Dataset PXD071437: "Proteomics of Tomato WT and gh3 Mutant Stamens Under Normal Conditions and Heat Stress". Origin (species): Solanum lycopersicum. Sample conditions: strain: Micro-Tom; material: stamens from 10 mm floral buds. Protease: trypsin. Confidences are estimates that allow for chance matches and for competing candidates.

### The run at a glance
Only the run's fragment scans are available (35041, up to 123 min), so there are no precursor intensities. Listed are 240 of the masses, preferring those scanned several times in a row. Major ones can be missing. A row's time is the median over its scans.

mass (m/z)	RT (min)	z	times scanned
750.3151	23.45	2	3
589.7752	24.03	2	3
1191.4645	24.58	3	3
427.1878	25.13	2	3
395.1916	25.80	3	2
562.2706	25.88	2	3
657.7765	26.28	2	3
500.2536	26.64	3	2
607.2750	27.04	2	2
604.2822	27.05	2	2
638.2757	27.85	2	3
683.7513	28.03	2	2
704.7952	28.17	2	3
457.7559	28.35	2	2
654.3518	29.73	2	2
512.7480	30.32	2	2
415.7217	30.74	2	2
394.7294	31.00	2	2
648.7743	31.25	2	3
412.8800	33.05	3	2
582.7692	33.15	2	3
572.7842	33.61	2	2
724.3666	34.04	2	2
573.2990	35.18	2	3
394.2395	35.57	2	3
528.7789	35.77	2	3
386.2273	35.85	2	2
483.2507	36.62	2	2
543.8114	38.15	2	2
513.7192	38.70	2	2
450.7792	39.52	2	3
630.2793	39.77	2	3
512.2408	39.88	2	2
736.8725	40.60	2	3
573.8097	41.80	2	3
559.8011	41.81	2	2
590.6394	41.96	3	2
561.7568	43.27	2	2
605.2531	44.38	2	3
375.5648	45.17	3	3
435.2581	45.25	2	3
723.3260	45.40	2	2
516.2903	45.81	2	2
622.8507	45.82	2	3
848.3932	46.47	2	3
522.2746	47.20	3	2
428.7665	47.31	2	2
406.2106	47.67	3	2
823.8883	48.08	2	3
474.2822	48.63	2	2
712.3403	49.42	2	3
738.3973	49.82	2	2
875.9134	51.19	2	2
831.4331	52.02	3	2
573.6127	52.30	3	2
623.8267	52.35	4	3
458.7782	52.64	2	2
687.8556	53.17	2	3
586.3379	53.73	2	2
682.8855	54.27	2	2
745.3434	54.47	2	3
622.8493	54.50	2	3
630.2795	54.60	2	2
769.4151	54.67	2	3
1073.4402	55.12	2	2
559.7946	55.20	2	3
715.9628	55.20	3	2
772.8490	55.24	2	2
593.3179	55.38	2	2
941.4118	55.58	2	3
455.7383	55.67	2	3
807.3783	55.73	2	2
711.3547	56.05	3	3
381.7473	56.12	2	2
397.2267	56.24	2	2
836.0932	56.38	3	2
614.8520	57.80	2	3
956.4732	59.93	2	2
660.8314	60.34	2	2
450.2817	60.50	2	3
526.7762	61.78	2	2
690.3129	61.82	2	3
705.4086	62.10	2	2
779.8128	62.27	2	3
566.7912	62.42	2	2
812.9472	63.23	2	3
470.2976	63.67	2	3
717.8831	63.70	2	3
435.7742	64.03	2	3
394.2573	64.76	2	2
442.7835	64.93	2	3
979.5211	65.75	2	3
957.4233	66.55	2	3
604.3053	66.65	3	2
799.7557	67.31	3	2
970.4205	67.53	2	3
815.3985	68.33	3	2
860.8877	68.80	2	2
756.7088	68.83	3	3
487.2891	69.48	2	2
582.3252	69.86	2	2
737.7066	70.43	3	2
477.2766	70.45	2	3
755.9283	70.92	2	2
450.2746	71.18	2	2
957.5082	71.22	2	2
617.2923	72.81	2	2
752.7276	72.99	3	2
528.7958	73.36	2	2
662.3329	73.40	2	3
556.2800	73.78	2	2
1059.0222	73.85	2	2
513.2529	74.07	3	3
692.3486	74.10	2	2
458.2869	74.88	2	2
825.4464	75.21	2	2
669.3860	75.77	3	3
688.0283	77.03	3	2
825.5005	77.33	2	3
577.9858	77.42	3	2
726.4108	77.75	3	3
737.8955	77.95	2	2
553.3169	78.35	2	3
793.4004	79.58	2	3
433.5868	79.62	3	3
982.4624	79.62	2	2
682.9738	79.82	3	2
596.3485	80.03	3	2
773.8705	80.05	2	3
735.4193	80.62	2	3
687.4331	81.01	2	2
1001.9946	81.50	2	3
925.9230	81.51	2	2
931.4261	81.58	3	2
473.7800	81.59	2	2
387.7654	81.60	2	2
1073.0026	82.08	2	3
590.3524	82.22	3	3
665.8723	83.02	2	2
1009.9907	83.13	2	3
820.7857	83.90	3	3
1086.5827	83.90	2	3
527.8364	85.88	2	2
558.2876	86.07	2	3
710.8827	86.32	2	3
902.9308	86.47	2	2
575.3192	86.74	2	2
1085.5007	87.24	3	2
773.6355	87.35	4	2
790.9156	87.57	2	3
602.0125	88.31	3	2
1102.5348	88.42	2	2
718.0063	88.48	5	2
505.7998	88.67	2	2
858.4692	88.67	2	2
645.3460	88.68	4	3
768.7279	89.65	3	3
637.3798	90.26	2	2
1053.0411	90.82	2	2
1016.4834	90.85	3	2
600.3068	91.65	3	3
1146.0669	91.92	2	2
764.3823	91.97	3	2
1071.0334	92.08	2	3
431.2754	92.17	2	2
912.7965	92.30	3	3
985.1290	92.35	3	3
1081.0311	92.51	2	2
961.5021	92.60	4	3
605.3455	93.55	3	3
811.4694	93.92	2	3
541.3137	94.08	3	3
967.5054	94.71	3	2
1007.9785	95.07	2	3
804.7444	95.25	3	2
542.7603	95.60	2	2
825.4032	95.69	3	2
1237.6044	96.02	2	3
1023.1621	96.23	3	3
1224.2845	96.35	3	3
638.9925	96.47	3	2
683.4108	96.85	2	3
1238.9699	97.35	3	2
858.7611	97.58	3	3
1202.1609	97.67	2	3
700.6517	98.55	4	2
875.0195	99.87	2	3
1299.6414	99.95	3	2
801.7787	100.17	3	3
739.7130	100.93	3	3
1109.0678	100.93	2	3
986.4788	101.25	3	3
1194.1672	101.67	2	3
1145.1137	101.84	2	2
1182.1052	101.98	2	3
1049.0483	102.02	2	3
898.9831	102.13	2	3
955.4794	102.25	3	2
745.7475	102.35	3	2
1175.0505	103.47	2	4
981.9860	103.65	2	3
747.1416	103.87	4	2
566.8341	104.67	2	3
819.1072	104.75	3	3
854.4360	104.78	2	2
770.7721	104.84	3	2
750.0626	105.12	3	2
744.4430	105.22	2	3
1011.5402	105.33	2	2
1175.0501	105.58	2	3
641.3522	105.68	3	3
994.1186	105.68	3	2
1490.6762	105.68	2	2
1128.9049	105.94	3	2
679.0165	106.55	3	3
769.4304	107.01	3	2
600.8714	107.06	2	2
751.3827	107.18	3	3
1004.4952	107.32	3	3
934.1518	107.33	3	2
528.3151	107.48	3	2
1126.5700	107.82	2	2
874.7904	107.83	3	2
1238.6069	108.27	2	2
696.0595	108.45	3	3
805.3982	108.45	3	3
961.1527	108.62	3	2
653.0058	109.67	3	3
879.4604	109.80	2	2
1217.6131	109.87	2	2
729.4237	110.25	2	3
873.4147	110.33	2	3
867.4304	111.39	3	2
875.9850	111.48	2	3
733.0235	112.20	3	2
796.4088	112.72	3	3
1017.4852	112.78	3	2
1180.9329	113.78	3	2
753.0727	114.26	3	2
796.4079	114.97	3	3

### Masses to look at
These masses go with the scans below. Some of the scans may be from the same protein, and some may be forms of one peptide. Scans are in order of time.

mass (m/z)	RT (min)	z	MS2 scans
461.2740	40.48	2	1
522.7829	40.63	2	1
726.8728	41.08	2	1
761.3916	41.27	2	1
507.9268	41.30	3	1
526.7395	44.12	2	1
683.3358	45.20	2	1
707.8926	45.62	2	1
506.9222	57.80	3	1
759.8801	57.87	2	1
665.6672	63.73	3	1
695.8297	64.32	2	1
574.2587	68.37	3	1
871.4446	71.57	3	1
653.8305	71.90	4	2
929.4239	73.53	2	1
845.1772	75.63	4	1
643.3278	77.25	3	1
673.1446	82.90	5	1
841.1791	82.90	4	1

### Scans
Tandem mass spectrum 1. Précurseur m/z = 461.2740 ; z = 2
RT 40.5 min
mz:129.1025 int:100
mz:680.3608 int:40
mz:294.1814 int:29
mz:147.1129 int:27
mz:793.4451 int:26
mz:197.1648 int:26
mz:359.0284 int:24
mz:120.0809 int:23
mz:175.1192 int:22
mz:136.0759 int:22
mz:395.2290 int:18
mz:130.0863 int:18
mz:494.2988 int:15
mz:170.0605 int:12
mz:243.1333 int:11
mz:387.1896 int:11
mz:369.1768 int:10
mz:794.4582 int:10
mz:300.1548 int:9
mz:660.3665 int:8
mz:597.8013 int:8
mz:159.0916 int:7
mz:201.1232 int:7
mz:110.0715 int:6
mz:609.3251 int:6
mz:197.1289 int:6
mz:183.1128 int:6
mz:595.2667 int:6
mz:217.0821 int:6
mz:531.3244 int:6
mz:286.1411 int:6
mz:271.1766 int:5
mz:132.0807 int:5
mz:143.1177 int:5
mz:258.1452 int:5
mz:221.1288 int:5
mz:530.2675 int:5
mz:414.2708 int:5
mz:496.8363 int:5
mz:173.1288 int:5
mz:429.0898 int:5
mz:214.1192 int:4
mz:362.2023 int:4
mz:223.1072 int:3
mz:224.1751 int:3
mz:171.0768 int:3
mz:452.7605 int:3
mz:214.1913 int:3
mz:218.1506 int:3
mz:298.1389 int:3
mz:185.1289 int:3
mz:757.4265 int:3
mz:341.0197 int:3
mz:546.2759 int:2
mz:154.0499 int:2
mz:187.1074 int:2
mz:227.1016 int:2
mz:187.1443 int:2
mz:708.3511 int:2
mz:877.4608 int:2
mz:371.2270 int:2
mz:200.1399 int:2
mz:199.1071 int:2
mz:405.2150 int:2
Sequence: KIADVTFK
Estimated confidence: confident, 99%
Ions assigned: 129.1025 (y1-H2O), 680.3608 (y6), 294.1814 (y2), 147.1129 (y1), 793.4451 (y7), 120.0809 (imm(F)), 395.2290 (y3), 130.0863 (y1-NH3), 494.2988 (y4), 387.1896 (int(ADVT)), 300.1548 (int(IAD)), 609.3251 (y5), 286.1411 (int(ADV)), 224.1751 (b2-H2O), 452.7605 (prec-NH3++), 214.1913 (a2), 757.4265 (b7-H2O)

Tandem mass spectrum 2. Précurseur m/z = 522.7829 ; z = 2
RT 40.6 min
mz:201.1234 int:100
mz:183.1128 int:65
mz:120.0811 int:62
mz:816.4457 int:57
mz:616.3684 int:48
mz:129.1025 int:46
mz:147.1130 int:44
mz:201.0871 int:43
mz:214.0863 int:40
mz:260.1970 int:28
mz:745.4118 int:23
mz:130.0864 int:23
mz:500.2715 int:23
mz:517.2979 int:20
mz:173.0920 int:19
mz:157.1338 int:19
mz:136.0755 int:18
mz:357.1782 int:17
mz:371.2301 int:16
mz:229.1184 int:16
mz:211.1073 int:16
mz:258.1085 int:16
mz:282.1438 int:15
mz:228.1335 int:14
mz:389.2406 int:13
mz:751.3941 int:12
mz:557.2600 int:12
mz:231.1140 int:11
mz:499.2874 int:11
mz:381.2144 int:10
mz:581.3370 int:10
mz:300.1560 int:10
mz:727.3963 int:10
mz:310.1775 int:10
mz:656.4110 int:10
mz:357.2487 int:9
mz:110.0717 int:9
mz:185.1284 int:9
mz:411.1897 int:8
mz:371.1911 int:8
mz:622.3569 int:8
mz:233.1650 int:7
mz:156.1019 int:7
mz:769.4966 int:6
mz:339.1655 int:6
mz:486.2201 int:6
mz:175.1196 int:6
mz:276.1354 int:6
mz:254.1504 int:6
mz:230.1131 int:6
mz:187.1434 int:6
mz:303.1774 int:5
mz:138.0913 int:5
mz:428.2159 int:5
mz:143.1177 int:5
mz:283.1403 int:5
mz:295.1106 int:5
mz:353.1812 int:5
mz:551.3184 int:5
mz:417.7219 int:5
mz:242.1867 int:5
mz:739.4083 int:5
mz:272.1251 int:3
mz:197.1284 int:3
Sequence: EVAEVQELK
Estimated confidence: confident, 99%
Ions assigned: 201.1234 (a2), 816.4457 (y7), 616.3684 (y5), 129.1025 (y1-H2O), 147.1130 (y1), 201.0871 (int(AE)), 260.1970 (y2), 745.4118 (y6), 130.0864 (y1-NH3), 500.2715 (y4-NH3), 517.2979 (y4), 173.0920 (int(AE-CO)), 357.1782 (int(EVQ)), 371.2301 (y3-H2O), 229.1184 (b2), 211.1073 (b2-H2O), 258.1085 (int(QE)), 282.1438 (b3-H2O), 228.1335 (int(VQ)), 389.2406 (y3), 499.2874 (y4-H2O), 300.1560 (b3), 727.3963 (y6-H2O), 411.1897 (b4-H2O), 371.1911 (int(QEL)), 339.1655 (int(EVQ-H2O)), 486.2201 (int(EVQE)), 230.1131 (int(QE-CO)), 428.2159 (int(AEVQ)), 353.1812 (int(QEL-H2O)), 242.1867 (y2-H2O)
Apparently also in the isolation window: FM(ox)EAAVAYK, 2+, precursor 523.25. Ions: 295.1106 (b2), 310.1775 (y2), 381.2144 (y3), 551.3184 (y5), 622.3569 (y6), 751.3941 (y7)

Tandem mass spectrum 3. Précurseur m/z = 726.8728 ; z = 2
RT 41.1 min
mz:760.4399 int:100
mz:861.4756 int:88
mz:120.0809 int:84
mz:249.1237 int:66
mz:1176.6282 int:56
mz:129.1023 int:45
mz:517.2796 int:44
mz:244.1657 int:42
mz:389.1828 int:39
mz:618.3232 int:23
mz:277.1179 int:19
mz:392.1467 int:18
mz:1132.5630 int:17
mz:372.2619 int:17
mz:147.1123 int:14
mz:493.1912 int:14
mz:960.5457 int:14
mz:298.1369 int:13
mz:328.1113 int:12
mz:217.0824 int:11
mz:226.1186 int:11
Sequence: FEDTVTPQYKPK
Estimated confidence: confident, 99%
Ions assigned: 760.4399 (y6), 861.4756 (y7), 120.0809 (imm(F)), 249.1237 (a2), 1176.6282 (y10), 129.1023 (y1-H2O), 517.2796 (int(PQYK)), 244.1657 (y2), 389.1828 (int(PQY)), 277.1179 (b2), 392.1467 (b3), 372.2619 (y3), 147.1123 (y1), 493.1912 (b4), 960.5457 (y8), 217.0824 (int(DT)), 226.1186 (int(PQ))

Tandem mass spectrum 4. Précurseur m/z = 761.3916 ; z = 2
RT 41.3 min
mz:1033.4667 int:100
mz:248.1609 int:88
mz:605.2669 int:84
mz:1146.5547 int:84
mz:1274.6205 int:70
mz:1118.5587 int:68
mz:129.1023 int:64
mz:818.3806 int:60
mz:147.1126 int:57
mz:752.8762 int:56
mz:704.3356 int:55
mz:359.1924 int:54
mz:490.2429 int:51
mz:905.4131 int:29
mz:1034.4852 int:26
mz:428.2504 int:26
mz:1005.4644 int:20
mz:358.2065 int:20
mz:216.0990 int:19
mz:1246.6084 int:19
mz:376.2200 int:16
Sequence: RAFDDVNSQLQTK
Estimated confidence: fairly confident, 90%
Ions assigned: 1033.4667 (b9), 248.1609 (y2), 605.2669 (b5), 1146.5547 (b10), 1274.6205 (b11), 1118.5587 (a10), 129.1023 (y1-H2O), 818.3806 (b7), 147.1126 (y1), 752.8762 (prec-NH3++), 704.3356 (b6), 359.1924 (y3-NH3), 490.2429 (b4), 905.4131 (b8), 358.2065 (y3-H2O), 216.0990 (int(SQ)), 376.2200 (y3)

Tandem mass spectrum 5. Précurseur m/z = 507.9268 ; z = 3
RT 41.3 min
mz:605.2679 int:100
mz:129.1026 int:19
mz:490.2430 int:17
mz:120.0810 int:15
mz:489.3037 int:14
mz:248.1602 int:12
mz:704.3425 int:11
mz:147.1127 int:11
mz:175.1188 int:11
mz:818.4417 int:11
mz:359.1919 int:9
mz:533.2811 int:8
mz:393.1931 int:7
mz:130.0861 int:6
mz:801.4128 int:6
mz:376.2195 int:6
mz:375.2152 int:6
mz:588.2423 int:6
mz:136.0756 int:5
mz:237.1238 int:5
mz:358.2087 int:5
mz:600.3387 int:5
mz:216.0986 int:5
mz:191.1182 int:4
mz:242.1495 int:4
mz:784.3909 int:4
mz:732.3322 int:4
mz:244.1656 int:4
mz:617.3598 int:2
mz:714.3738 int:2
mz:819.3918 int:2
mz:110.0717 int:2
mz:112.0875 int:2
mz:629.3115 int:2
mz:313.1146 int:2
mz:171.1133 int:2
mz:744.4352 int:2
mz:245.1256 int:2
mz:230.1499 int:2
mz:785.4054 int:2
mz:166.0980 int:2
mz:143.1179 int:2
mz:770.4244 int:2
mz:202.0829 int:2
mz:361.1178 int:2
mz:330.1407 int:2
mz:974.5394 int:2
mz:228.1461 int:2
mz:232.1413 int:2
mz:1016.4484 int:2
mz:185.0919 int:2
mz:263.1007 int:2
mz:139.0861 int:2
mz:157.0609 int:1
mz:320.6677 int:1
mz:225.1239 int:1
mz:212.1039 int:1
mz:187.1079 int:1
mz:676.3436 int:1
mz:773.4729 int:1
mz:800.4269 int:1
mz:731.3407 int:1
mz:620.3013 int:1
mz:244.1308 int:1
Same neutral mass as scan 4, at another charge and at about the same time. The peaks in common include scan 4's b4, b5, b6, y1, y2 and y3.
Sequence: RAFDDVNSQLQTK
Estimated confidence: confident, 99%
Ions assigned: 605.2679 (b5), 129.1026 (y1-H2O), 490.2430 (b4), 120.0810 (imm(F)), 489.3037 (y4), 248.1602 (y2), 704.3425 (b6), 147.1127 (y1), 818.4417 (y7), 359.1919 (y3-NH3), 130.0861 (y1-NH3), 801.4128 (y7-NH3), 376.2195 (y3), 375.2152 (b3), 588.2423 (b5-NH3), 358.2087 (y3-H2O), 600.3387 (y5-NH3), 216.0986 (int(SQ)), 242.1495 (int(QL)), 617.3598 (y5), 112.0875 (imm(R-NH3)), 230.1499 (y2-H2O), 202.0829 (int(NS)), 330.1407 (int(NSQ)), 228.1461 (b2), 1016.4484 (b9-NH3), 263.1007 (int(FD)), 676.3436 (a6), 800.4269 (y7-H2O)

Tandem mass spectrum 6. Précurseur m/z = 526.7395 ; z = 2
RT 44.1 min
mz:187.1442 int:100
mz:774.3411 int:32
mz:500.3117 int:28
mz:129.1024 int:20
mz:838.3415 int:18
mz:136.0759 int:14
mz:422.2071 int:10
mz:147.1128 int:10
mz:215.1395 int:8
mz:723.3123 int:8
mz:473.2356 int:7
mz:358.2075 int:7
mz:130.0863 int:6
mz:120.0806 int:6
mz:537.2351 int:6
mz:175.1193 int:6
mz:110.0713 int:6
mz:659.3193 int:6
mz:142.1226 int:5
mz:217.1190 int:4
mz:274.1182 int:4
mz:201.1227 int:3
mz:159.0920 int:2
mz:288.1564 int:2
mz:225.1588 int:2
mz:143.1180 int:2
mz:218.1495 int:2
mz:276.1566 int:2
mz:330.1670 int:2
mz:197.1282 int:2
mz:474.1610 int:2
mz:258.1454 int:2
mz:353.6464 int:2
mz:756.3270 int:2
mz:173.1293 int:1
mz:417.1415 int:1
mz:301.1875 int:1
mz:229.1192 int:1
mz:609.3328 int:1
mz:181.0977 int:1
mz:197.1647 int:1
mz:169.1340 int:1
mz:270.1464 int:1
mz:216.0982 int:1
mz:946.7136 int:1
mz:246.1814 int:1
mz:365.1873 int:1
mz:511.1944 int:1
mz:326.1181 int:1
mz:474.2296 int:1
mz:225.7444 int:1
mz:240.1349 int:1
Sequence: TIDWDGM(ox)AK
Estimated confidence: confident, 99%
Ions assigned: 187.1442 (a2), 774.3411 (y7-CH4SO), 129.1024 (y1-H2O), 838.3415 (y7), 422.2071 (y4), 147.1128 (y1), 215.1395 (b2), 723.3123 (y6), 473.2356 (y5-CH4SO), 358.2075 (y4-CH4SO), 130.0863 (y1-NH3), 537.2351 (y5), 659.3193 (y6-CH4SO), 201.1227 (y2-NH3), 159.0920 (imm(W)), 218.1495 (y2), 330.1670 (b3), 197.1282 (b2-H2O), 474.1610 (int(DWDG)), 353.6464 (y6-NH3++), 417.1415 (int(DWD)), 301.1875 (y3-CH4SO), 229.1192 (int(ID)), 365.1873 (y3)

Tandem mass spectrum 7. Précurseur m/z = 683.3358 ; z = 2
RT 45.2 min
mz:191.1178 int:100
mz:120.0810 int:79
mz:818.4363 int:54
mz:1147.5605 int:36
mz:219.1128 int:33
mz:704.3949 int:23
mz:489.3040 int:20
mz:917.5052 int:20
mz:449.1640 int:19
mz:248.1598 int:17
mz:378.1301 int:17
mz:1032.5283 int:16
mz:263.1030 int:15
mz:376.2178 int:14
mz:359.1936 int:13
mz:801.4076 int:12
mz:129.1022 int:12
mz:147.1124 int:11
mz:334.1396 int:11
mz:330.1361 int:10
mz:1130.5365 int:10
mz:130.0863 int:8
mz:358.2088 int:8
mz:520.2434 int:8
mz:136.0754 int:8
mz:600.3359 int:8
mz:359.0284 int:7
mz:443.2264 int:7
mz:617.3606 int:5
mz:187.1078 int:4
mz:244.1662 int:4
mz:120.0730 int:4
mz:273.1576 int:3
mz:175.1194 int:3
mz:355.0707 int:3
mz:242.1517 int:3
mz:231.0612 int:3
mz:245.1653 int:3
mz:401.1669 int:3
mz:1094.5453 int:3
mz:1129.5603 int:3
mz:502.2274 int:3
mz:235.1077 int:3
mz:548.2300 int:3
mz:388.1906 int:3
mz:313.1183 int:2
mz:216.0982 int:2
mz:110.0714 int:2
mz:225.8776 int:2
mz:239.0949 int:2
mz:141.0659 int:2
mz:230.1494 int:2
Compared with scan 5, this peptide measures about 156.10 Da lighter. Shared peaks include scan 5's y1, y2, y3, y4, y5 and y7. Moved by the same mass: scan 5's b3 to 219.1128 (b2 here), b4 to 334.1396 (b3 here), b5 to 449.1640 (b4 here), b6 to 548.2300 (b5 here).
Sequence: AFDDVNSQLQTK
Estimated confidence: confident, 99%
Ions assigned: 191.1178 (a2), 120.0810 (imm(F)), 818.4363 (y7), 1147.5605 (y10), 219.1128 (b2), 704.3949 (y6), 489.3040 (y4), 917.5052 (y8), 449.1640 (b4), 248.1598 (y2), 378.1301 (int(FDD)), 1032.5283 (y9), 263.1030 (int(FD)), 376.2178 (y3), 359.1936 (y3-NH3), 801.4076 (y7-NH3), 129.1022 (y1-H2O), 147.1124 (y1), 334.1396 (b3), 1130.5365 (y10-NH3), 130.0863 (y1-NH3), 358.2088 (y3-H2O), 520.2434 (a5), 600.3359 (y5-NH3), 443.2264 (int(NSQL)), 617.3606 (y5), 242.1517 (int(QL)), 231.0612 (int(DD)), 1129.5603 (y10-H2O), 235.1077 (int(FD-CO)), 548.2300 (b5), 216.0982 (int(SQ)), 230.1494 (y2-H2O)

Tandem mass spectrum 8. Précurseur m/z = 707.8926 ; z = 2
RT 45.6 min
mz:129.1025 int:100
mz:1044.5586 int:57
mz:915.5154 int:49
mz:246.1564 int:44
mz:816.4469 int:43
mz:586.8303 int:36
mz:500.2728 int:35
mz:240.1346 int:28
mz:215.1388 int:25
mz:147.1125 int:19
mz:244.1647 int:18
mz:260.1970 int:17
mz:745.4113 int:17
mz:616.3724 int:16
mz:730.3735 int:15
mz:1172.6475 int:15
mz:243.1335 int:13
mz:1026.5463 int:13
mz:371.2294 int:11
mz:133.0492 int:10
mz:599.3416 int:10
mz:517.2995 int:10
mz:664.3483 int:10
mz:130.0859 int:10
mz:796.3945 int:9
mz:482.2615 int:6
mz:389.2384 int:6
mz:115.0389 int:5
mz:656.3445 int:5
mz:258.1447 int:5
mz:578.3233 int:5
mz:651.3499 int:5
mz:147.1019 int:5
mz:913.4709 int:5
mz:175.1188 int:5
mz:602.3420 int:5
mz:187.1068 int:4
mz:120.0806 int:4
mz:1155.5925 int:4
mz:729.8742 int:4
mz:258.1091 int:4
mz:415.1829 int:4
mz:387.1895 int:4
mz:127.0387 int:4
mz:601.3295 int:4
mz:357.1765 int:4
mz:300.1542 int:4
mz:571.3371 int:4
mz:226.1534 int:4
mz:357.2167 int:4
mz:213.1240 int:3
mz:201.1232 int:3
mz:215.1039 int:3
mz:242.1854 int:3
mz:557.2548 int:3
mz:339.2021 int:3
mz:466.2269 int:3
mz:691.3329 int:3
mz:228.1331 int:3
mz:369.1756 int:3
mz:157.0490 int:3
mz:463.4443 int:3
Relative to scan 2, the neutral mass is about 370.22 Da heavier. The peaks in common include that scan's y1, y2, y3, y4, y5, y6 and y7. Moved by the same mass: that scan's b2 to 599.3416 (b5 here).
Sequence: LEKEVAEVQELK
Estimated confidence: confident, 99%
Ions assigned: 129.1025 (y1-H2O), 1044.5586 (y9), 915.5154 (y8), 816.4469 (y7), 586.8303 (y10++), 500.2728 (b4), 240.1346 (int(EK-H2O)), 215.1388 (a2), 147.1125 (y1), 260.1970 (y2), 745.4113 (y6), 616.3724 (y5), 1172.6475 (y10), 243.1335 (b2), 1026.5463 (b9), 371.2294 (b3), 599.3416 (b5), 517.2995 (y4), 130.0859 (y1-NH3), 482.2615 (b4-H2O), 389.2384 (y3), 258.1447 (int(EK)), 578.3233 (y10-NH3++), 651.3499 (y11++), 1155.5925 (b10), 258.1091 (int(QE)), 387.1895 (int(EKE)), 357.1765 (int(EVQ)), 300.1542 (int(EVA)), 242.1854 (y2-H2O), 228.1331 (int(VQ)), 369.1756 (int(EKE-H2O))

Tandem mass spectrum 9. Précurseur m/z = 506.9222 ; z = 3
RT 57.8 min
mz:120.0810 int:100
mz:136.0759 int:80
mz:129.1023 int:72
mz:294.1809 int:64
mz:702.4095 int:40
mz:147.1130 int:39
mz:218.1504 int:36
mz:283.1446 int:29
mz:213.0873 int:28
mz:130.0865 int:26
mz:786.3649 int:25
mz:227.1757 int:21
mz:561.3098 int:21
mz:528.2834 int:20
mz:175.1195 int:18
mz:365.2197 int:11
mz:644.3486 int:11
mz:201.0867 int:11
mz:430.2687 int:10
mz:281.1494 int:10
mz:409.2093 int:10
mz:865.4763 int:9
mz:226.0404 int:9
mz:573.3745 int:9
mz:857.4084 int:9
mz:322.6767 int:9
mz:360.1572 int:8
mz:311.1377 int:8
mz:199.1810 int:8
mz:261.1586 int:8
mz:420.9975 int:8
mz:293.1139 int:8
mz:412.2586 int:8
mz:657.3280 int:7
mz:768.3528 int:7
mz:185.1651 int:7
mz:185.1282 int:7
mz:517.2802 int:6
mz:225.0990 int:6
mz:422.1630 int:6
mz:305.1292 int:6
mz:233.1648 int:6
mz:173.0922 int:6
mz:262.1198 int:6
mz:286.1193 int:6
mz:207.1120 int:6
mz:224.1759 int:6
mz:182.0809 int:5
Sequence: KLSTMTAEEYFAK
Estimated confidence: confident, 99%
Ions assigned: 120.0810 (imm(F)), 136.0759 (imm(Y)), 129.1023 (y1-H2O), 147.1130 (y1), 218.1504 (y2), 283.1446 (int(YF-CO)), 130.0865 (y1-NH3), 786.3649 (y6), 561.3098 (b5), 528.2834 (y4), 365.2197 (y3), 644.3486 (b6-H2O), 201.0867 (int(AE)), 430.2687 (b4), 857.4084 (y7), 322.6767 (b6-H2O++), 311.1377 (int(YF)), 293.1139 (int(EY)), 412.2586 (b4-H2O), 657.3280 (y5), 768.3528 (y6-H2O), 173.0922 (int(TA)), 224.1759 (b2-H2O)

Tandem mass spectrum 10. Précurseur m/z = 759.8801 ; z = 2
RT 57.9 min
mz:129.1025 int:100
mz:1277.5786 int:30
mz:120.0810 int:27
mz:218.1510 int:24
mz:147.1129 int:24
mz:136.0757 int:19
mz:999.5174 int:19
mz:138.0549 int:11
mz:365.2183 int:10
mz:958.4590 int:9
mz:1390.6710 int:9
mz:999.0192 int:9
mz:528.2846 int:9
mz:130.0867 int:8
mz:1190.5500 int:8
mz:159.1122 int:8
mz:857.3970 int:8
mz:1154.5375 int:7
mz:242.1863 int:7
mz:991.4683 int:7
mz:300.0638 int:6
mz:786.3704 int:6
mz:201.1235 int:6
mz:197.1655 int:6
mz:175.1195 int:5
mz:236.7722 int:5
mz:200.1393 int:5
The same neutral mass as scan 9, at another charge and at about the same time. Shared peaks include scan 9's y1, y2, y3, y4, y6 and y7.
Sequence: KLSTMTAEEYFAK
Estimated confidence: confident, 99%
Ions assigned: 129.1025 (y1-H2O), 1277.5786 (y11), 120.0810 (imm(F)), 218.1510 (y2), 147.1129 (y1), 136.0757 (imm(Y)), 365.2183 (y3), 958.4590 (y8), 1390.6710 (y12), 528.2846 (y4), 130.0867 (y1-NH3), 1190.5500 (y10), 857.3970 (y7), 1154.5375 (b10), 242.1863 (b2), 991.4683 (b9), 786.3704 (y6), 201.1235 (y2-NH3), 200.1393 (y2-H2O)

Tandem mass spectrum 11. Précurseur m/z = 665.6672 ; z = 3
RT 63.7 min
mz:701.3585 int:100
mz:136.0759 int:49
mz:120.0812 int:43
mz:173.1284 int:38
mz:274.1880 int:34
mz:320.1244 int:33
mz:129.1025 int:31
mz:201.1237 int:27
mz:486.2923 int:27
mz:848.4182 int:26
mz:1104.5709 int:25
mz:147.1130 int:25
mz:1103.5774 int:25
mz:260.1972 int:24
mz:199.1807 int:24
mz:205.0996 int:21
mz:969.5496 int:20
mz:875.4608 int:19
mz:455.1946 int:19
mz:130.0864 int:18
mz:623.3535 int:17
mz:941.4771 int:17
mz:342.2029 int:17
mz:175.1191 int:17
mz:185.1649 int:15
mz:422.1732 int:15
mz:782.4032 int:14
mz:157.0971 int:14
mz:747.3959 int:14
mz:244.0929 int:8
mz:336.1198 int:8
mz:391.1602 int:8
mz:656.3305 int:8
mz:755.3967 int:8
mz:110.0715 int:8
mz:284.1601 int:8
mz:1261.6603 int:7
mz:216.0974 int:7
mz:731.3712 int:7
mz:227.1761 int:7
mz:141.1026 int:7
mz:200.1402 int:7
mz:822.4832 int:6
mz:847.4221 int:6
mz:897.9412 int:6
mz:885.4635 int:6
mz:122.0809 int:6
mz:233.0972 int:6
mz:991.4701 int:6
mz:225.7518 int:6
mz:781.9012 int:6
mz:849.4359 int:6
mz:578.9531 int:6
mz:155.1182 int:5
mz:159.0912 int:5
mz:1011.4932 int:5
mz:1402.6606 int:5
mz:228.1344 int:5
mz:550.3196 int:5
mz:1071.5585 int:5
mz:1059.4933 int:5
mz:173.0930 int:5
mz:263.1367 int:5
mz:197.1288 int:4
Sequence: LSTMTAEEYFAKHPELK
Estimated confidence: confident, 99%
Ions assigned: 136.0759 (imm(Y)), 120.0812 (imm(F)), 173.1284 (a2), 129.1025 (y1-H2O), 201.1237 (b2), 486.2923 (y4), 147.1130 (y1), 260.1972 (y2), 969.5496 (y8), 130.0864 (y1-NH3), 623.3535 (y5), 110.0715 (imm(H)), 284.1601 (b3-H2O), 1261.6603 (y10), 731.3712 (y12++), 822.4832 (y7), 847.4221 (y14++), 897.9412 (y15++), 781.9012 (y13++)

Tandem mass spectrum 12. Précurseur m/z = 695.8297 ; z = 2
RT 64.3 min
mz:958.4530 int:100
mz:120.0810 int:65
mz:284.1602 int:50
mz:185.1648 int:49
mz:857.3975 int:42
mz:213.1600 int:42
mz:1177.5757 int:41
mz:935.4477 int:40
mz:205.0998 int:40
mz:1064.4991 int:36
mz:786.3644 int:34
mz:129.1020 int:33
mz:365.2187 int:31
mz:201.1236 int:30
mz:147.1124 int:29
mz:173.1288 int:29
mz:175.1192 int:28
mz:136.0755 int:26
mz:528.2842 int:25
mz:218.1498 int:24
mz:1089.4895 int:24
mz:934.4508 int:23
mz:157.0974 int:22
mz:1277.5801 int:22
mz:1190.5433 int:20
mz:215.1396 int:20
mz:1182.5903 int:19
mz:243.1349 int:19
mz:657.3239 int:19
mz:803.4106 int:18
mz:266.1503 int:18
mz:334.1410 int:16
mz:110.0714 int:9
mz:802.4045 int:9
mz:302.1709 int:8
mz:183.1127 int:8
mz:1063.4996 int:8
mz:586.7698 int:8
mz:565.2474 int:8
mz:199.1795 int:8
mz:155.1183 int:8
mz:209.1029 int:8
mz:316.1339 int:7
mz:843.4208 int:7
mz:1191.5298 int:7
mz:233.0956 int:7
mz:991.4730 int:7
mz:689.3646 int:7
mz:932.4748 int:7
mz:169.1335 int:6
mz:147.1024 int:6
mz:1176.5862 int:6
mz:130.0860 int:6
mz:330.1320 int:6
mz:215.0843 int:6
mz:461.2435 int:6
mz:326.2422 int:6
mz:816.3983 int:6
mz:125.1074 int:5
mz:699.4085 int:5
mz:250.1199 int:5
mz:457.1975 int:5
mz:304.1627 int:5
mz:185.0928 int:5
Compared with scan 9, the neutral mass is about 128.10 Da lighter. Recurring here: scan 9's y1, y2, y3, y4, y5, y6 and y7. Shifted by that mass: that scan's b4 to 302.1709 (b3 here).
Sequence: LSTMTAEEYFAK
Estimated confidence: confident, 99%
Ions assigned: 958.4530 (y8), 120.0810 (imm(F)), 284.1602 (b3-H2O), 857.3975 (y7), 205.0998 (int(TM-CO)), 786.3644 (y6), 129.1020 (y1-H2O), 365.2187 (y3), 201.1236 (b2), 147.1124 (y1), 173.1288 (a2), 136.0755 (imm(Y)), 528.2842 (y4), 218.1498 (y2), 1089.4895 (y9), 1277.5801 (y11), 1190.5433 (y10), 657.3239 (y5), 334.1410 (int(TMT)), 302.1709 (b3), 183.1127 (b2-H2O), 586.7698 (y10-H2O++), 316.1339 (int(TMT-H2O)), 233.0956 (int(TM)), 130.0860 (y1-NH3), 330.1320 (int(AEE)), 215.0843 (int(TM-H2O))

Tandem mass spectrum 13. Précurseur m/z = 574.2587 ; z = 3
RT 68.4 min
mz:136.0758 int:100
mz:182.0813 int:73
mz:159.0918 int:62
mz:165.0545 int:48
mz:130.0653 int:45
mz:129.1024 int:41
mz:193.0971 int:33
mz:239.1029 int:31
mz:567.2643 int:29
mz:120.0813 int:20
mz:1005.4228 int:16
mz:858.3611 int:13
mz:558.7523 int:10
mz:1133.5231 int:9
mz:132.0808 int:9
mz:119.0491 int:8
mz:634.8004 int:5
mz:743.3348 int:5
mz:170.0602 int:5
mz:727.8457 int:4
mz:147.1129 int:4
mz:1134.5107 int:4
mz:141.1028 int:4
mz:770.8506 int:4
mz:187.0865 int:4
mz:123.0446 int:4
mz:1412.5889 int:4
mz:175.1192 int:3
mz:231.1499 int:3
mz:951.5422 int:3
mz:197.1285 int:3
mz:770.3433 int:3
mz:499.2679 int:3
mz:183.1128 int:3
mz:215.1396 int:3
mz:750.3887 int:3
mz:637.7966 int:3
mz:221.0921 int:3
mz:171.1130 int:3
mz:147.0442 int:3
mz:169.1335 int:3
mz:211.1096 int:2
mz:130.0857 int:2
Sequence: KFDDEIRNDYWGY
Estimated confidence: fairly confident, 90%
Ions assigned: 136.0758 (imm(Y)), 182.0813 (y1), 159.0918 (imm(W)), 239.1029 (y2), 567.2643 (b9++), 120.0813 (imm(F)), 558.7523 (b9-NH3++), 1133.5231 (b9), 770.8506 (b12++ M+1), 770.3433 (b12++), 221.0921 (y2-H2O)

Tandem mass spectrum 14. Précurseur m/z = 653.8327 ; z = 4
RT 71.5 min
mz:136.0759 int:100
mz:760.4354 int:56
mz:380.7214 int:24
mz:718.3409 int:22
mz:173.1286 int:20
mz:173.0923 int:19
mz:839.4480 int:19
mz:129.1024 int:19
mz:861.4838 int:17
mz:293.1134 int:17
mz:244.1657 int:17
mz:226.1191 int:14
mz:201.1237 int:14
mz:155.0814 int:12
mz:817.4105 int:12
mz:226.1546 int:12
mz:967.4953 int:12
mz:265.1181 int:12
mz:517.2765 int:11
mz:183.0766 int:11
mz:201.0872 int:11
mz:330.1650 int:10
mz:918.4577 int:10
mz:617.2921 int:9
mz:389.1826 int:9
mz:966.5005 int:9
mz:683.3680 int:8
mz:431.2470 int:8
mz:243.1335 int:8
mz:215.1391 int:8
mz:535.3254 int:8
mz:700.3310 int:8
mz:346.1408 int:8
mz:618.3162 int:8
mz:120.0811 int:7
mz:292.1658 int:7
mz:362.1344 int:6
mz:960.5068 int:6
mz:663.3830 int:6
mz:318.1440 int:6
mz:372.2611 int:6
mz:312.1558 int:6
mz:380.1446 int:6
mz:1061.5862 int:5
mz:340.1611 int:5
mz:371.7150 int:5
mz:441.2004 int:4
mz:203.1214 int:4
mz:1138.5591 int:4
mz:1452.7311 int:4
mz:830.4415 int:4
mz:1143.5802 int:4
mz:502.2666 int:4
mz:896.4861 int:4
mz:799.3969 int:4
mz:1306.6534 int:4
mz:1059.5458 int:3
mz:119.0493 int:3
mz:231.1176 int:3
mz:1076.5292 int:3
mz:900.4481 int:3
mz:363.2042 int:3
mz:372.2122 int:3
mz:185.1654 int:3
Relative to scan 3, the neutral mass is about 1159.57 Da heavier. Shared peaks include that scan's y2, y3, y6 and y7.
Sequence: EAYESIEIPKFEDTVTPQYKPK
Estimated confidence: confident, 99%
Ions assigned: 136.0759 (imm(Y)), 760.4354 (y6), 380.7214 (y6++), 718.3409 (int(PKFEDT)), 173.1286 (int(SI-CO)), 173.0923 (a2), 839.4480 (y14++), 129.1024 (y1-H2O), 861.4838 (y7), 293.1134 (int(YE)), 244.1657 (y2), 226.1191 (int(PQ)), 201.1237 (int(SI)), 226.1546 (y2-H2O), 265.1181 (int(YE-CO)), 517.2765 (int(PQYK)), 183.0766 (b2-H2O), 201.0872 (b2), 330.1650 (int(ESI)), 617.2921 (int(PKFED)), 389.1826 (int(PQY)), 431.2470 (y7++), 243.1335 (int(IE)), 215.1391 (int(IE-CO)), 535.3254 (y4), 346.1408 (b3-H2O), 120.0811 (imm(F)), 292.1658 (int(YK)), 362.1344 (int(YES-H2O)), 960.5068 (y16++), 663.3830 (y5), 372.2611 (y3), 312.1558 (int(ESI-H2O)), 380.1446 (int(YES)), 1452.7311 (y12), 830.4415 (y14-H2O++), 502.2666 (int(PKFE)), 1306.6534 (prec++), 372.2122 (y6-NH3++)

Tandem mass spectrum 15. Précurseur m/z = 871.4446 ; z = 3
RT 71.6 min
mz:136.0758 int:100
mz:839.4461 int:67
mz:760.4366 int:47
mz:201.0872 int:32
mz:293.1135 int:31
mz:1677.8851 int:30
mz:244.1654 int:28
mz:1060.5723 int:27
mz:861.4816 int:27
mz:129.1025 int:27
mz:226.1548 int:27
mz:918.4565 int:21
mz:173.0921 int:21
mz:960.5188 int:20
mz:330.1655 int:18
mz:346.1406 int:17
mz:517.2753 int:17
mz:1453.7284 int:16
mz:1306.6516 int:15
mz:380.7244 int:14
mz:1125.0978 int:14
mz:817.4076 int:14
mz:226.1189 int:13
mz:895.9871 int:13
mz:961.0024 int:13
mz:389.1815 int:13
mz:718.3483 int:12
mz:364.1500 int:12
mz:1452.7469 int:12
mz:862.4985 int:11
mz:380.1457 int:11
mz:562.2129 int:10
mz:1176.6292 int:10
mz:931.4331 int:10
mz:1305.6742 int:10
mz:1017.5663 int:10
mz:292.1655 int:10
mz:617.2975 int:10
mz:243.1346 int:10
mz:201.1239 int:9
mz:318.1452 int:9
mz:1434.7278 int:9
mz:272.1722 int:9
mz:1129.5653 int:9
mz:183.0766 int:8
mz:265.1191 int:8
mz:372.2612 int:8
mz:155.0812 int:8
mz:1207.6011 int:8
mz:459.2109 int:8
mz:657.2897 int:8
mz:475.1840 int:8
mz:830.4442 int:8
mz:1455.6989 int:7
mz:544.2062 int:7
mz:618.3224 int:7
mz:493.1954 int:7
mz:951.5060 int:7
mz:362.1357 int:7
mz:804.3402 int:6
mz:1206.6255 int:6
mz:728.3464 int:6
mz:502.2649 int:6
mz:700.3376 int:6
The same neutral mass as scan 14, at another charge and at about the same time. The peaks in common include that scan's y2, y3, y6, y6++, y7, y12, y14++ and y16++.
Sequence: EAYESIEIPKFEDTVTPQYKPK
Estimated confidence: confident, 99%
Ions assigned: 136.0758 (imm(Y)), 839.4461 (y14++), 760.4366 (y6), 201.0872 (b2), 293.1135 (int(YE)), 1677.8851 (y14), 244.1654 (y2), 1060.5723 (y18++), 861.4816 (y7), 129.1025 (y1-H2O), 226.1548 (y2-H2O), 173.0921 (a2), 960.5188 (y16++), 330.1655 (int(ESI)), 346.1406 (b3-H2O), 517.2753 (int(PQYK)), 380.7244 (y6++), 1125.0978 (y19++), 226.1189 (int(PQ)), 895.9871 (y15++), 389.1815 (int(PQY)), 718.3483 (y12-NH3++), 364.1500 (b3), 1452.7469 (y12), 380.1457 (int(YES)), 562.2129 (b5-H2O), 1176.6292 (y10), 1305.6742 (y11), 292.1655 (int(YK)), 617.2975 (int(PKFED)), 243.1346 (int(IE)), 201.1239 (int(SI)), 1434.7278 (y12-H2O), 183.0766 (b2-H2O), 265.1191 (int(YE-CO)), 372.2612 (y3), 459.2109 (int(ESIE)), 475.1840 (b4-H2O), 830.4442 (y14-H2O++), 493.1954 (b4), 951.5060 (y16-H2O++), 362.1357 (int(YES-H2O)), 804.3402 (b7-H2O), 1206.6255 (y20++), 502.2649 (int(PKFE))

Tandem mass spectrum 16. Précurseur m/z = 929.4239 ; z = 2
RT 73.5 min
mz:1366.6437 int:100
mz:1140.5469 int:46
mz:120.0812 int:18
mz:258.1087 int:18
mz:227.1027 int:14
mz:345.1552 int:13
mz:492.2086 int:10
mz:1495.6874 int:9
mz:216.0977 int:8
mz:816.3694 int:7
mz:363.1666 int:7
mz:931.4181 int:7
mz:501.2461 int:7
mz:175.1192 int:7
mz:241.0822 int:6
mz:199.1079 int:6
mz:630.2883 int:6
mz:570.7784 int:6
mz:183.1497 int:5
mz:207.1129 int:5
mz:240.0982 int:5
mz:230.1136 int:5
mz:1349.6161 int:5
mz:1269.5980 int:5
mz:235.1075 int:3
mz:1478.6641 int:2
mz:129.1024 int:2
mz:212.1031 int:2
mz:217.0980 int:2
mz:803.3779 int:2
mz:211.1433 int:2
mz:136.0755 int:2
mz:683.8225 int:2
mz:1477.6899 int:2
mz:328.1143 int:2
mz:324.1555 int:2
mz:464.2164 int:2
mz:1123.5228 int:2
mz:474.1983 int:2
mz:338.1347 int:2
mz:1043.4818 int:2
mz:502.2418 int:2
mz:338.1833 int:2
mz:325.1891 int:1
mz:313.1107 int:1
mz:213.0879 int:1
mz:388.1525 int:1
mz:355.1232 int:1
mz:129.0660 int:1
Sequence: FSQEPEPINWEYYR
Estimated confidence: confident, 99%
Ions assigned: 1366.6437 (y10), 1140.5469 (y8), 120.0812 (imm(F)), 258.1087 (int(QE)), 227.1027 (int(EP)), 345.1552 (b3-H2O), 492.2086 (b4), 1495.6874 (y11), 216.0977 (int(SQ)), 816.3694 (y5), 363.1666 (b3), 501.2461 (y3), 175.1192 (y1), 199.1079 (int(EP-CO)), 630.2883 (y4), 570.7784 (y8++), 183.1497 (int(PI-CO)), 207.1129 (a2), 240.0982 (int(QE-H2O)), 230.1136 (int(QE-CO)), 1349.6161 (y10-NH3), 1269.5980 (y9), 235.1075 (b2), 1478.6641 (y11-NH3), 217.0980 (b2-H2O), 803.3779 (y12-H2O++), 211.1433 (int(PI)), 136.0755 (imm(Y)), 683.8225 (y10++), 324.1555 (int(PEP)), 464.2164 (a4), 1123.5228 (y8-NH3), 474.1983 (b4-H2O), 338.1833 (y2), 325.1891 (int(PIN))

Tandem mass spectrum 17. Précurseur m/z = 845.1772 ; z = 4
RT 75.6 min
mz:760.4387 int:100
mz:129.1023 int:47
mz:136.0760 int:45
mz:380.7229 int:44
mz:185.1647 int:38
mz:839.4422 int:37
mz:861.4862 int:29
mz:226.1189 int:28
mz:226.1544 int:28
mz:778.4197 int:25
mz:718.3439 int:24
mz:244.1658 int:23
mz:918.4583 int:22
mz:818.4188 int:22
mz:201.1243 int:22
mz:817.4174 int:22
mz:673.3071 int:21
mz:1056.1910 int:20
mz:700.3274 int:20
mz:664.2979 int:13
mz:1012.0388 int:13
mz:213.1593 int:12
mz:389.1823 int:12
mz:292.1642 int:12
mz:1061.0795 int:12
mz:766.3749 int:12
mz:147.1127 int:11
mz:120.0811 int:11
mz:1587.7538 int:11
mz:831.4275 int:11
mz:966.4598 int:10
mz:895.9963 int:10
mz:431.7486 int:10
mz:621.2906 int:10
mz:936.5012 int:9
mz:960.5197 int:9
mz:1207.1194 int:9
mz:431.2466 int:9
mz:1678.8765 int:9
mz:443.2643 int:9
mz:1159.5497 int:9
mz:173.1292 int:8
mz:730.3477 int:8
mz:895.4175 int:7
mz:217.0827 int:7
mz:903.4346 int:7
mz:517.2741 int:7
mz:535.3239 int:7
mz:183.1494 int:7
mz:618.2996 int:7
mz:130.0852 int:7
Relative to scan 15, this peptide measures about 765.37 Da heavier. Recurring here: scan 15's y2, y6, y6++, y7, y14++, y15++ and y16++. Shifted by that mass: that scan's b2 to 966.4598 (b8 here).
Sequence: LVDM(ox)YKEAYESIEIPKFEDTVTPQYKPK
Estimated confidence: fairly confident, 90%
Ions assigned: 760.4387 (y6), 129.1023 (y1-H2O), 136.0760 (imm(Y)), 380.7229 (y6++), 185.1647 (a2), 839.4422 (y14++), 861.4862 (y7), 226.1189 (int(PQ)), 226.1544 (y2-H2O), 718.3439 (int(PKFEDT)), 244.1658 (y2), 201.1243 (int(SI)), 673.3071 (b11++), 664.2979 (b11-H2O++), 213.1593 (b2), 389.1823 (int(PQY)), 292.1642 (int(YK)), 766.3749 (b6), 147.1127 (y1), 120.0811 (imm(F)), 1587.7538 (b13), 831.4275 (b7-CH4SO), 966.4598 (b8), 895.9963 (y15++), 960.5197 (y16++), 431.2466 (y7++), 173.1292 (int(SI-CO)), 895.4175 (b7), 217.0827 (int(ES)), 517.2741 (int(PQYK)), 535.3239 (y4), 130.0852 (y1-NH3)

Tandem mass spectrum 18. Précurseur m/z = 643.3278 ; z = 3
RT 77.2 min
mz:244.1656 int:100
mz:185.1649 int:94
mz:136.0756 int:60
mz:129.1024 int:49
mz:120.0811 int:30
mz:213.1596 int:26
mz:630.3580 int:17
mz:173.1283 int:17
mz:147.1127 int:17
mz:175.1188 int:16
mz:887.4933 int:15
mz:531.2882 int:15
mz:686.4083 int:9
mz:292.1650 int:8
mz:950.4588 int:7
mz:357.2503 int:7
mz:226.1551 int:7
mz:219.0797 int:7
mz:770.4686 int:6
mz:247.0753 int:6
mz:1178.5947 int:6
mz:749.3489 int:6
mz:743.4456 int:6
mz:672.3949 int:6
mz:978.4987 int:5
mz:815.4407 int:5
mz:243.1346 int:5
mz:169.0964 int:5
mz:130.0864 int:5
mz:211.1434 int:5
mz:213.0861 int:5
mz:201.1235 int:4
Relative to scan 17, this peptide measures about 1449.72 Da lighter. Shared peaks include that scan's b2, y1 and y2.
Sequence: LVDMYKEAYESIEIPK
Estimated confidence: confident, 99%
Ions assigned: 244.1656 (y2), 185.1649 (a2), 136.0756 (imm(Y)), 129.1024 (y1-H2O), 213.1596 (b2), 173.1283 (int(SI-CO)), 147.1127 (y1), 686.4083 (y6), 292.1650 (int(YK)), 950.4588 (b8), 357.2503 (y3), 226.1551 (y2-H2O), 219.0797 (int(DM-CO)), 247.0753 (int(DM)), 1178.5947 (y10), 243.1346 (int(IE)), 130.0864 (y1-NH3), 211.1434 (int(IP)), 201.1235 (int(SI))

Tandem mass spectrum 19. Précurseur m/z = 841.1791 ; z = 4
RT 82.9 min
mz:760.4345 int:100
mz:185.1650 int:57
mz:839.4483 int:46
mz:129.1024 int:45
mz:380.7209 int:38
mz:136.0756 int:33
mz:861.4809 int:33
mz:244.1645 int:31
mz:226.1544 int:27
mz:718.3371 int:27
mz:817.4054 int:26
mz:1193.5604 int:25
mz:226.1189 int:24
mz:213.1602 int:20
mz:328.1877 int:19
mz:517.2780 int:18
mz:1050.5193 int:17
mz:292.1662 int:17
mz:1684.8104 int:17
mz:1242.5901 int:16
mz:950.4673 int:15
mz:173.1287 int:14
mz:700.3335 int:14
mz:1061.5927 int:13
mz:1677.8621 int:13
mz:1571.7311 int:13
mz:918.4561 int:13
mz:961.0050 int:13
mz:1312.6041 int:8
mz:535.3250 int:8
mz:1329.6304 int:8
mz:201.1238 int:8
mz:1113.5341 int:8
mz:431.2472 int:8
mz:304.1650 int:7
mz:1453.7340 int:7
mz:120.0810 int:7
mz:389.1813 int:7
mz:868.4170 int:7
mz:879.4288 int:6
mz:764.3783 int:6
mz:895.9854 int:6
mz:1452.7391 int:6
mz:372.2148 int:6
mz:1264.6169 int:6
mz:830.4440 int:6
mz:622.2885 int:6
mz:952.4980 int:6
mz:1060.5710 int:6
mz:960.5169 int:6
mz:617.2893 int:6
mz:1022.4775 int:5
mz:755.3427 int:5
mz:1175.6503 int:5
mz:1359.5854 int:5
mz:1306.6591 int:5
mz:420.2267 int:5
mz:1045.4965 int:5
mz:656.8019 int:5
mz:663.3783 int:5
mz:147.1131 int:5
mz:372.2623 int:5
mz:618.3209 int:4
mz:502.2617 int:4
Compared with scan 17, this peptide measures about 15.99 Da lighter. The peaks in common include that scan's y4, y6, y6++, y7, y7++, y14++, y15++ and y16++. Shifted by that mass: scan 17's b7 to 879.4288, b8 to 950.4673, b13 to 1571.7311.
Sequence: LVDMYKEAYESIEIPKFEDTVTPQYKPK
Estimated confidence: confident, 99%
Ions assigned: 760.4345 (y6), 185.1650 (a2), 839.4483 (y14++), 129.1024 (y1-H2O), 380.7209 (y6++), 136.0756 (imm(Y)), 861.4809 (y7), 244.1645 (y2), 226.1544 (y2-H2O), 718.3371 (int(PKFEDT)), 226.1189 (int(PQ)), 213.1602 (b2), 328.1877 (b3), 517.2780 (int(PQYK)), 1050.5193 (y26+++), 292.1662 (int(YK)), 1684.8104 (b14), 1242.5901 (b10), 950.4673 (b8), 173.1287 (int(SI-CO)), 1061.5927 (y9), 1677.8621 (y14), 1571.7311 (b13), 535.3250 (y4), 201.1238 (int(SI)), 1113.5341 (b9), 431.2472 (y7++), 1453.7340 (y12 M+1), 120.0810 (imm(F)), 389.1813 (int(PQY)), 879.4288 (b7), 895.9854 (y15++), 1452.7391 (y12), 372.2148 (y6-NH3++), 830.4440 (y14-H2O++), 622.2885 (b5), 1060.5710 (y18++), 960.5169 (y16++), 617.2893 (int(PKFED)), 1306.6591 (y22++), 420.2267 (int(QYK)), 656.8019 (b11-NH3++), 663.3783 (y5), 147.1131 (y1), 372.2623 (y3)

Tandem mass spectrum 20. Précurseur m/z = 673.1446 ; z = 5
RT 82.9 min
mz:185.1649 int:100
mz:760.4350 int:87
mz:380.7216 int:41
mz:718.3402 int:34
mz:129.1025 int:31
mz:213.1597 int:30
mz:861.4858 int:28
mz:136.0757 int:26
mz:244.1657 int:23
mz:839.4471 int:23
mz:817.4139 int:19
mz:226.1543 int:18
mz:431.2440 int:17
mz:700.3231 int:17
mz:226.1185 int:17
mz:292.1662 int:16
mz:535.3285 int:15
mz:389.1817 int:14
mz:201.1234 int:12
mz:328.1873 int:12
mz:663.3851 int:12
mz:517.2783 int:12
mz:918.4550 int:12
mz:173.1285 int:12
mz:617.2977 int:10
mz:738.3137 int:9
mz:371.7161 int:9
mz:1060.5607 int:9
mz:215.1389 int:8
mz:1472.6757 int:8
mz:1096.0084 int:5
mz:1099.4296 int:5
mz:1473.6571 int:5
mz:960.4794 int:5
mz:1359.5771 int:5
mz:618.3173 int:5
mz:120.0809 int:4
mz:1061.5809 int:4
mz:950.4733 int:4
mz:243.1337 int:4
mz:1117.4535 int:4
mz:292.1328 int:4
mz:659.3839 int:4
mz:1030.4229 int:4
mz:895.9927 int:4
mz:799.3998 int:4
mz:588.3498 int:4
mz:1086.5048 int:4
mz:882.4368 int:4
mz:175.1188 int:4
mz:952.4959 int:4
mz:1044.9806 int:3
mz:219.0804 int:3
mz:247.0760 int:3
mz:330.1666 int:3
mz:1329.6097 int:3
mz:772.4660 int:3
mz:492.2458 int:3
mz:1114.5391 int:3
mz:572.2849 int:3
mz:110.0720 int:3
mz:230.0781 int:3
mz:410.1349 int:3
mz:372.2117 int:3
The same neutral mass as scan 19, at another charge and at about the same time. Shared peaks include scan 19's y5, y6, y6++, y7, y7++, y14++, y15++ and y18++.
Sequence: LVDMYKEAYESIEIPKFEDTVTPQYKPK
Estimated confidence: fairly confident, 90%
Ions assigned: 185.1649 (a2), 760.4350 (y6), 380.7216 (y6++), 718.3402 (int(PKFEDT)), 129.1025 (y1-H2O), 213.1597 (b2), 861.4858 (y7), 136.0757 (imm(Y)), 244.1657 (y2), 839.4471 (y14++), 226.1543 (y2-H2O), 431.2440 (y7++), 226.1185 (int(PQ)), 292.1662 (int(YK)), 535.3285 (y4), 389.1817 (int(PQY)), 201.1234 (int(SI)), 328.1873 (b3), 663.3851 (y5), 517.2783 (int(PQYK)), 173.1285 (int(SI-CO)), 617.2977 (int(PKFED)), 1060.5607 (y18++), 215.1389 (int(IE-CO)), 120.0809 (imm(F)), 950.4733 (b8), 243.1337 (int(IE)), 895.9927 (y15++), 882.4368 (b15-H2O++), 219.0804 (int(DM-CO)), 247.0760 (int(DM)), 330.1666 (int(ESI)), 1329.6097 (b11), 492.2458 (int(YKEA)), 372.2117 (y6-NH3++)

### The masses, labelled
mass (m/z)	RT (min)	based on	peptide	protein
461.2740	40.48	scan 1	KIADVTFK	ATP synthase subunit d, mitochondrial (A0A3Q7J0T5)
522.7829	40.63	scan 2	EVAEVQELK	ATP synthase subunit d, mitochondrial (A0A3Q7J0T5)
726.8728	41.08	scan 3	FEDTVTPQYKPK	ATP synthase subunit d, mitochondrial (A0A3Q7J0T5)
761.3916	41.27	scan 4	RAFDDVNSQLQTK	ATP synthase subunit d, mitochondrial (A0A3Q7J0T5)
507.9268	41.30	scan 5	RAFDDVNSQLQTK	ATP synthase subunit d, mitochondrial (A0A3Q7J0T5)
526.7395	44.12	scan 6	TIDWDGM(ox)AK	ATP synthase subunit d, mitochondrial (A0A3Q7J0T5)
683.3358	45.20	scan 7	AFDDVNSQLQTK	ATP synthase subunit d, mitochondrial (A0A3Q7J0T5)
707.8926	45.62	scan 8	LEKEVAEVQELK	ATP synthase subunit d, mitochondrial (A0A3Q7J0T5)
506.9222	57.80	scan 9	KLSTMTAEEYFAK	ATP synthase subunit d, mitochondrial (A0A3Q7J0T5)
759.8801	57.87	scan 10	KLSTMTAEEYFAK	ATP synthase subunit d, mitochondrial (A0A3Q7J0T5)
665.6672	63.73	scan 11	LSTMTAEEYFAKHPELK	ATP synthase subunit d, mitochondrial (A0A3Q7J0T5)
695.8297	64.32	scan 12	LSTMTAEEYFAK	ATP synthase subunit d, mitochondrial (A0A3Q7J0T5)
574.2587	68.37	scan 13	KFDDEIRNDYWGY	ATP synthase subunit d, mitochondrial (A0A3Q7J0T5)
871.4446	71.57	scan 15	EAYESIEIPKFEDTVTPQYKPK	ATP synthase subunit d, mitochondrial (A0A3Q7J0T5)
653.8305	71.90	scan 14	EAYESIEIPKFEDTVTPQYKPK	ATP synthase subunit d, mitochondrial (A0A3Q7J0T5)
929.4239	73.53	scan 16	FSQEPEPINWEYYR	ATP synthase subunit d, mitochondrial (A0A3Q7J0T5)
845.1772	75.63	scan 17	LVDM(ox)YKEAYESIEIPKFEDTVTPQYKPK	ATP synthase subunit d, mitochondrial (A0A3Q7J0T5)
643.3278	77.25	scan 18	LVDMYKEAYESIEIPK	ATP synthase subunit d, mitochondrial (A0A3Q7J0T5)
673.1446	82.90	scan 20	LVDMYKEAYESIEIPKFEDTVTPQYKPK	ATP synthase subunit d, mitochondrial (A0A3Q7J0T5)
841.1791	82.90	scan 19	LVDMYKEAYESIEIPKFEDTVTPQYKPK	ATP synthase subunit d, mitochondrial (A0A3Q7J0T5)

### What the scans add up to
- Scans 1, 2, 3, 4, 5, 6, 7, 8, 9, 10, 11, 12, 13, 14, 15, 16, 17, 18, 19 and 20: 15 peptides of ATP synthase subunit d, mitochondrial (LOC101248453, A0A3Q7J0T5). These scans cover residues 7-14, 18-26, 42-68, 75-102, 124-135, 137-154 and 156-168 of its 168 residues.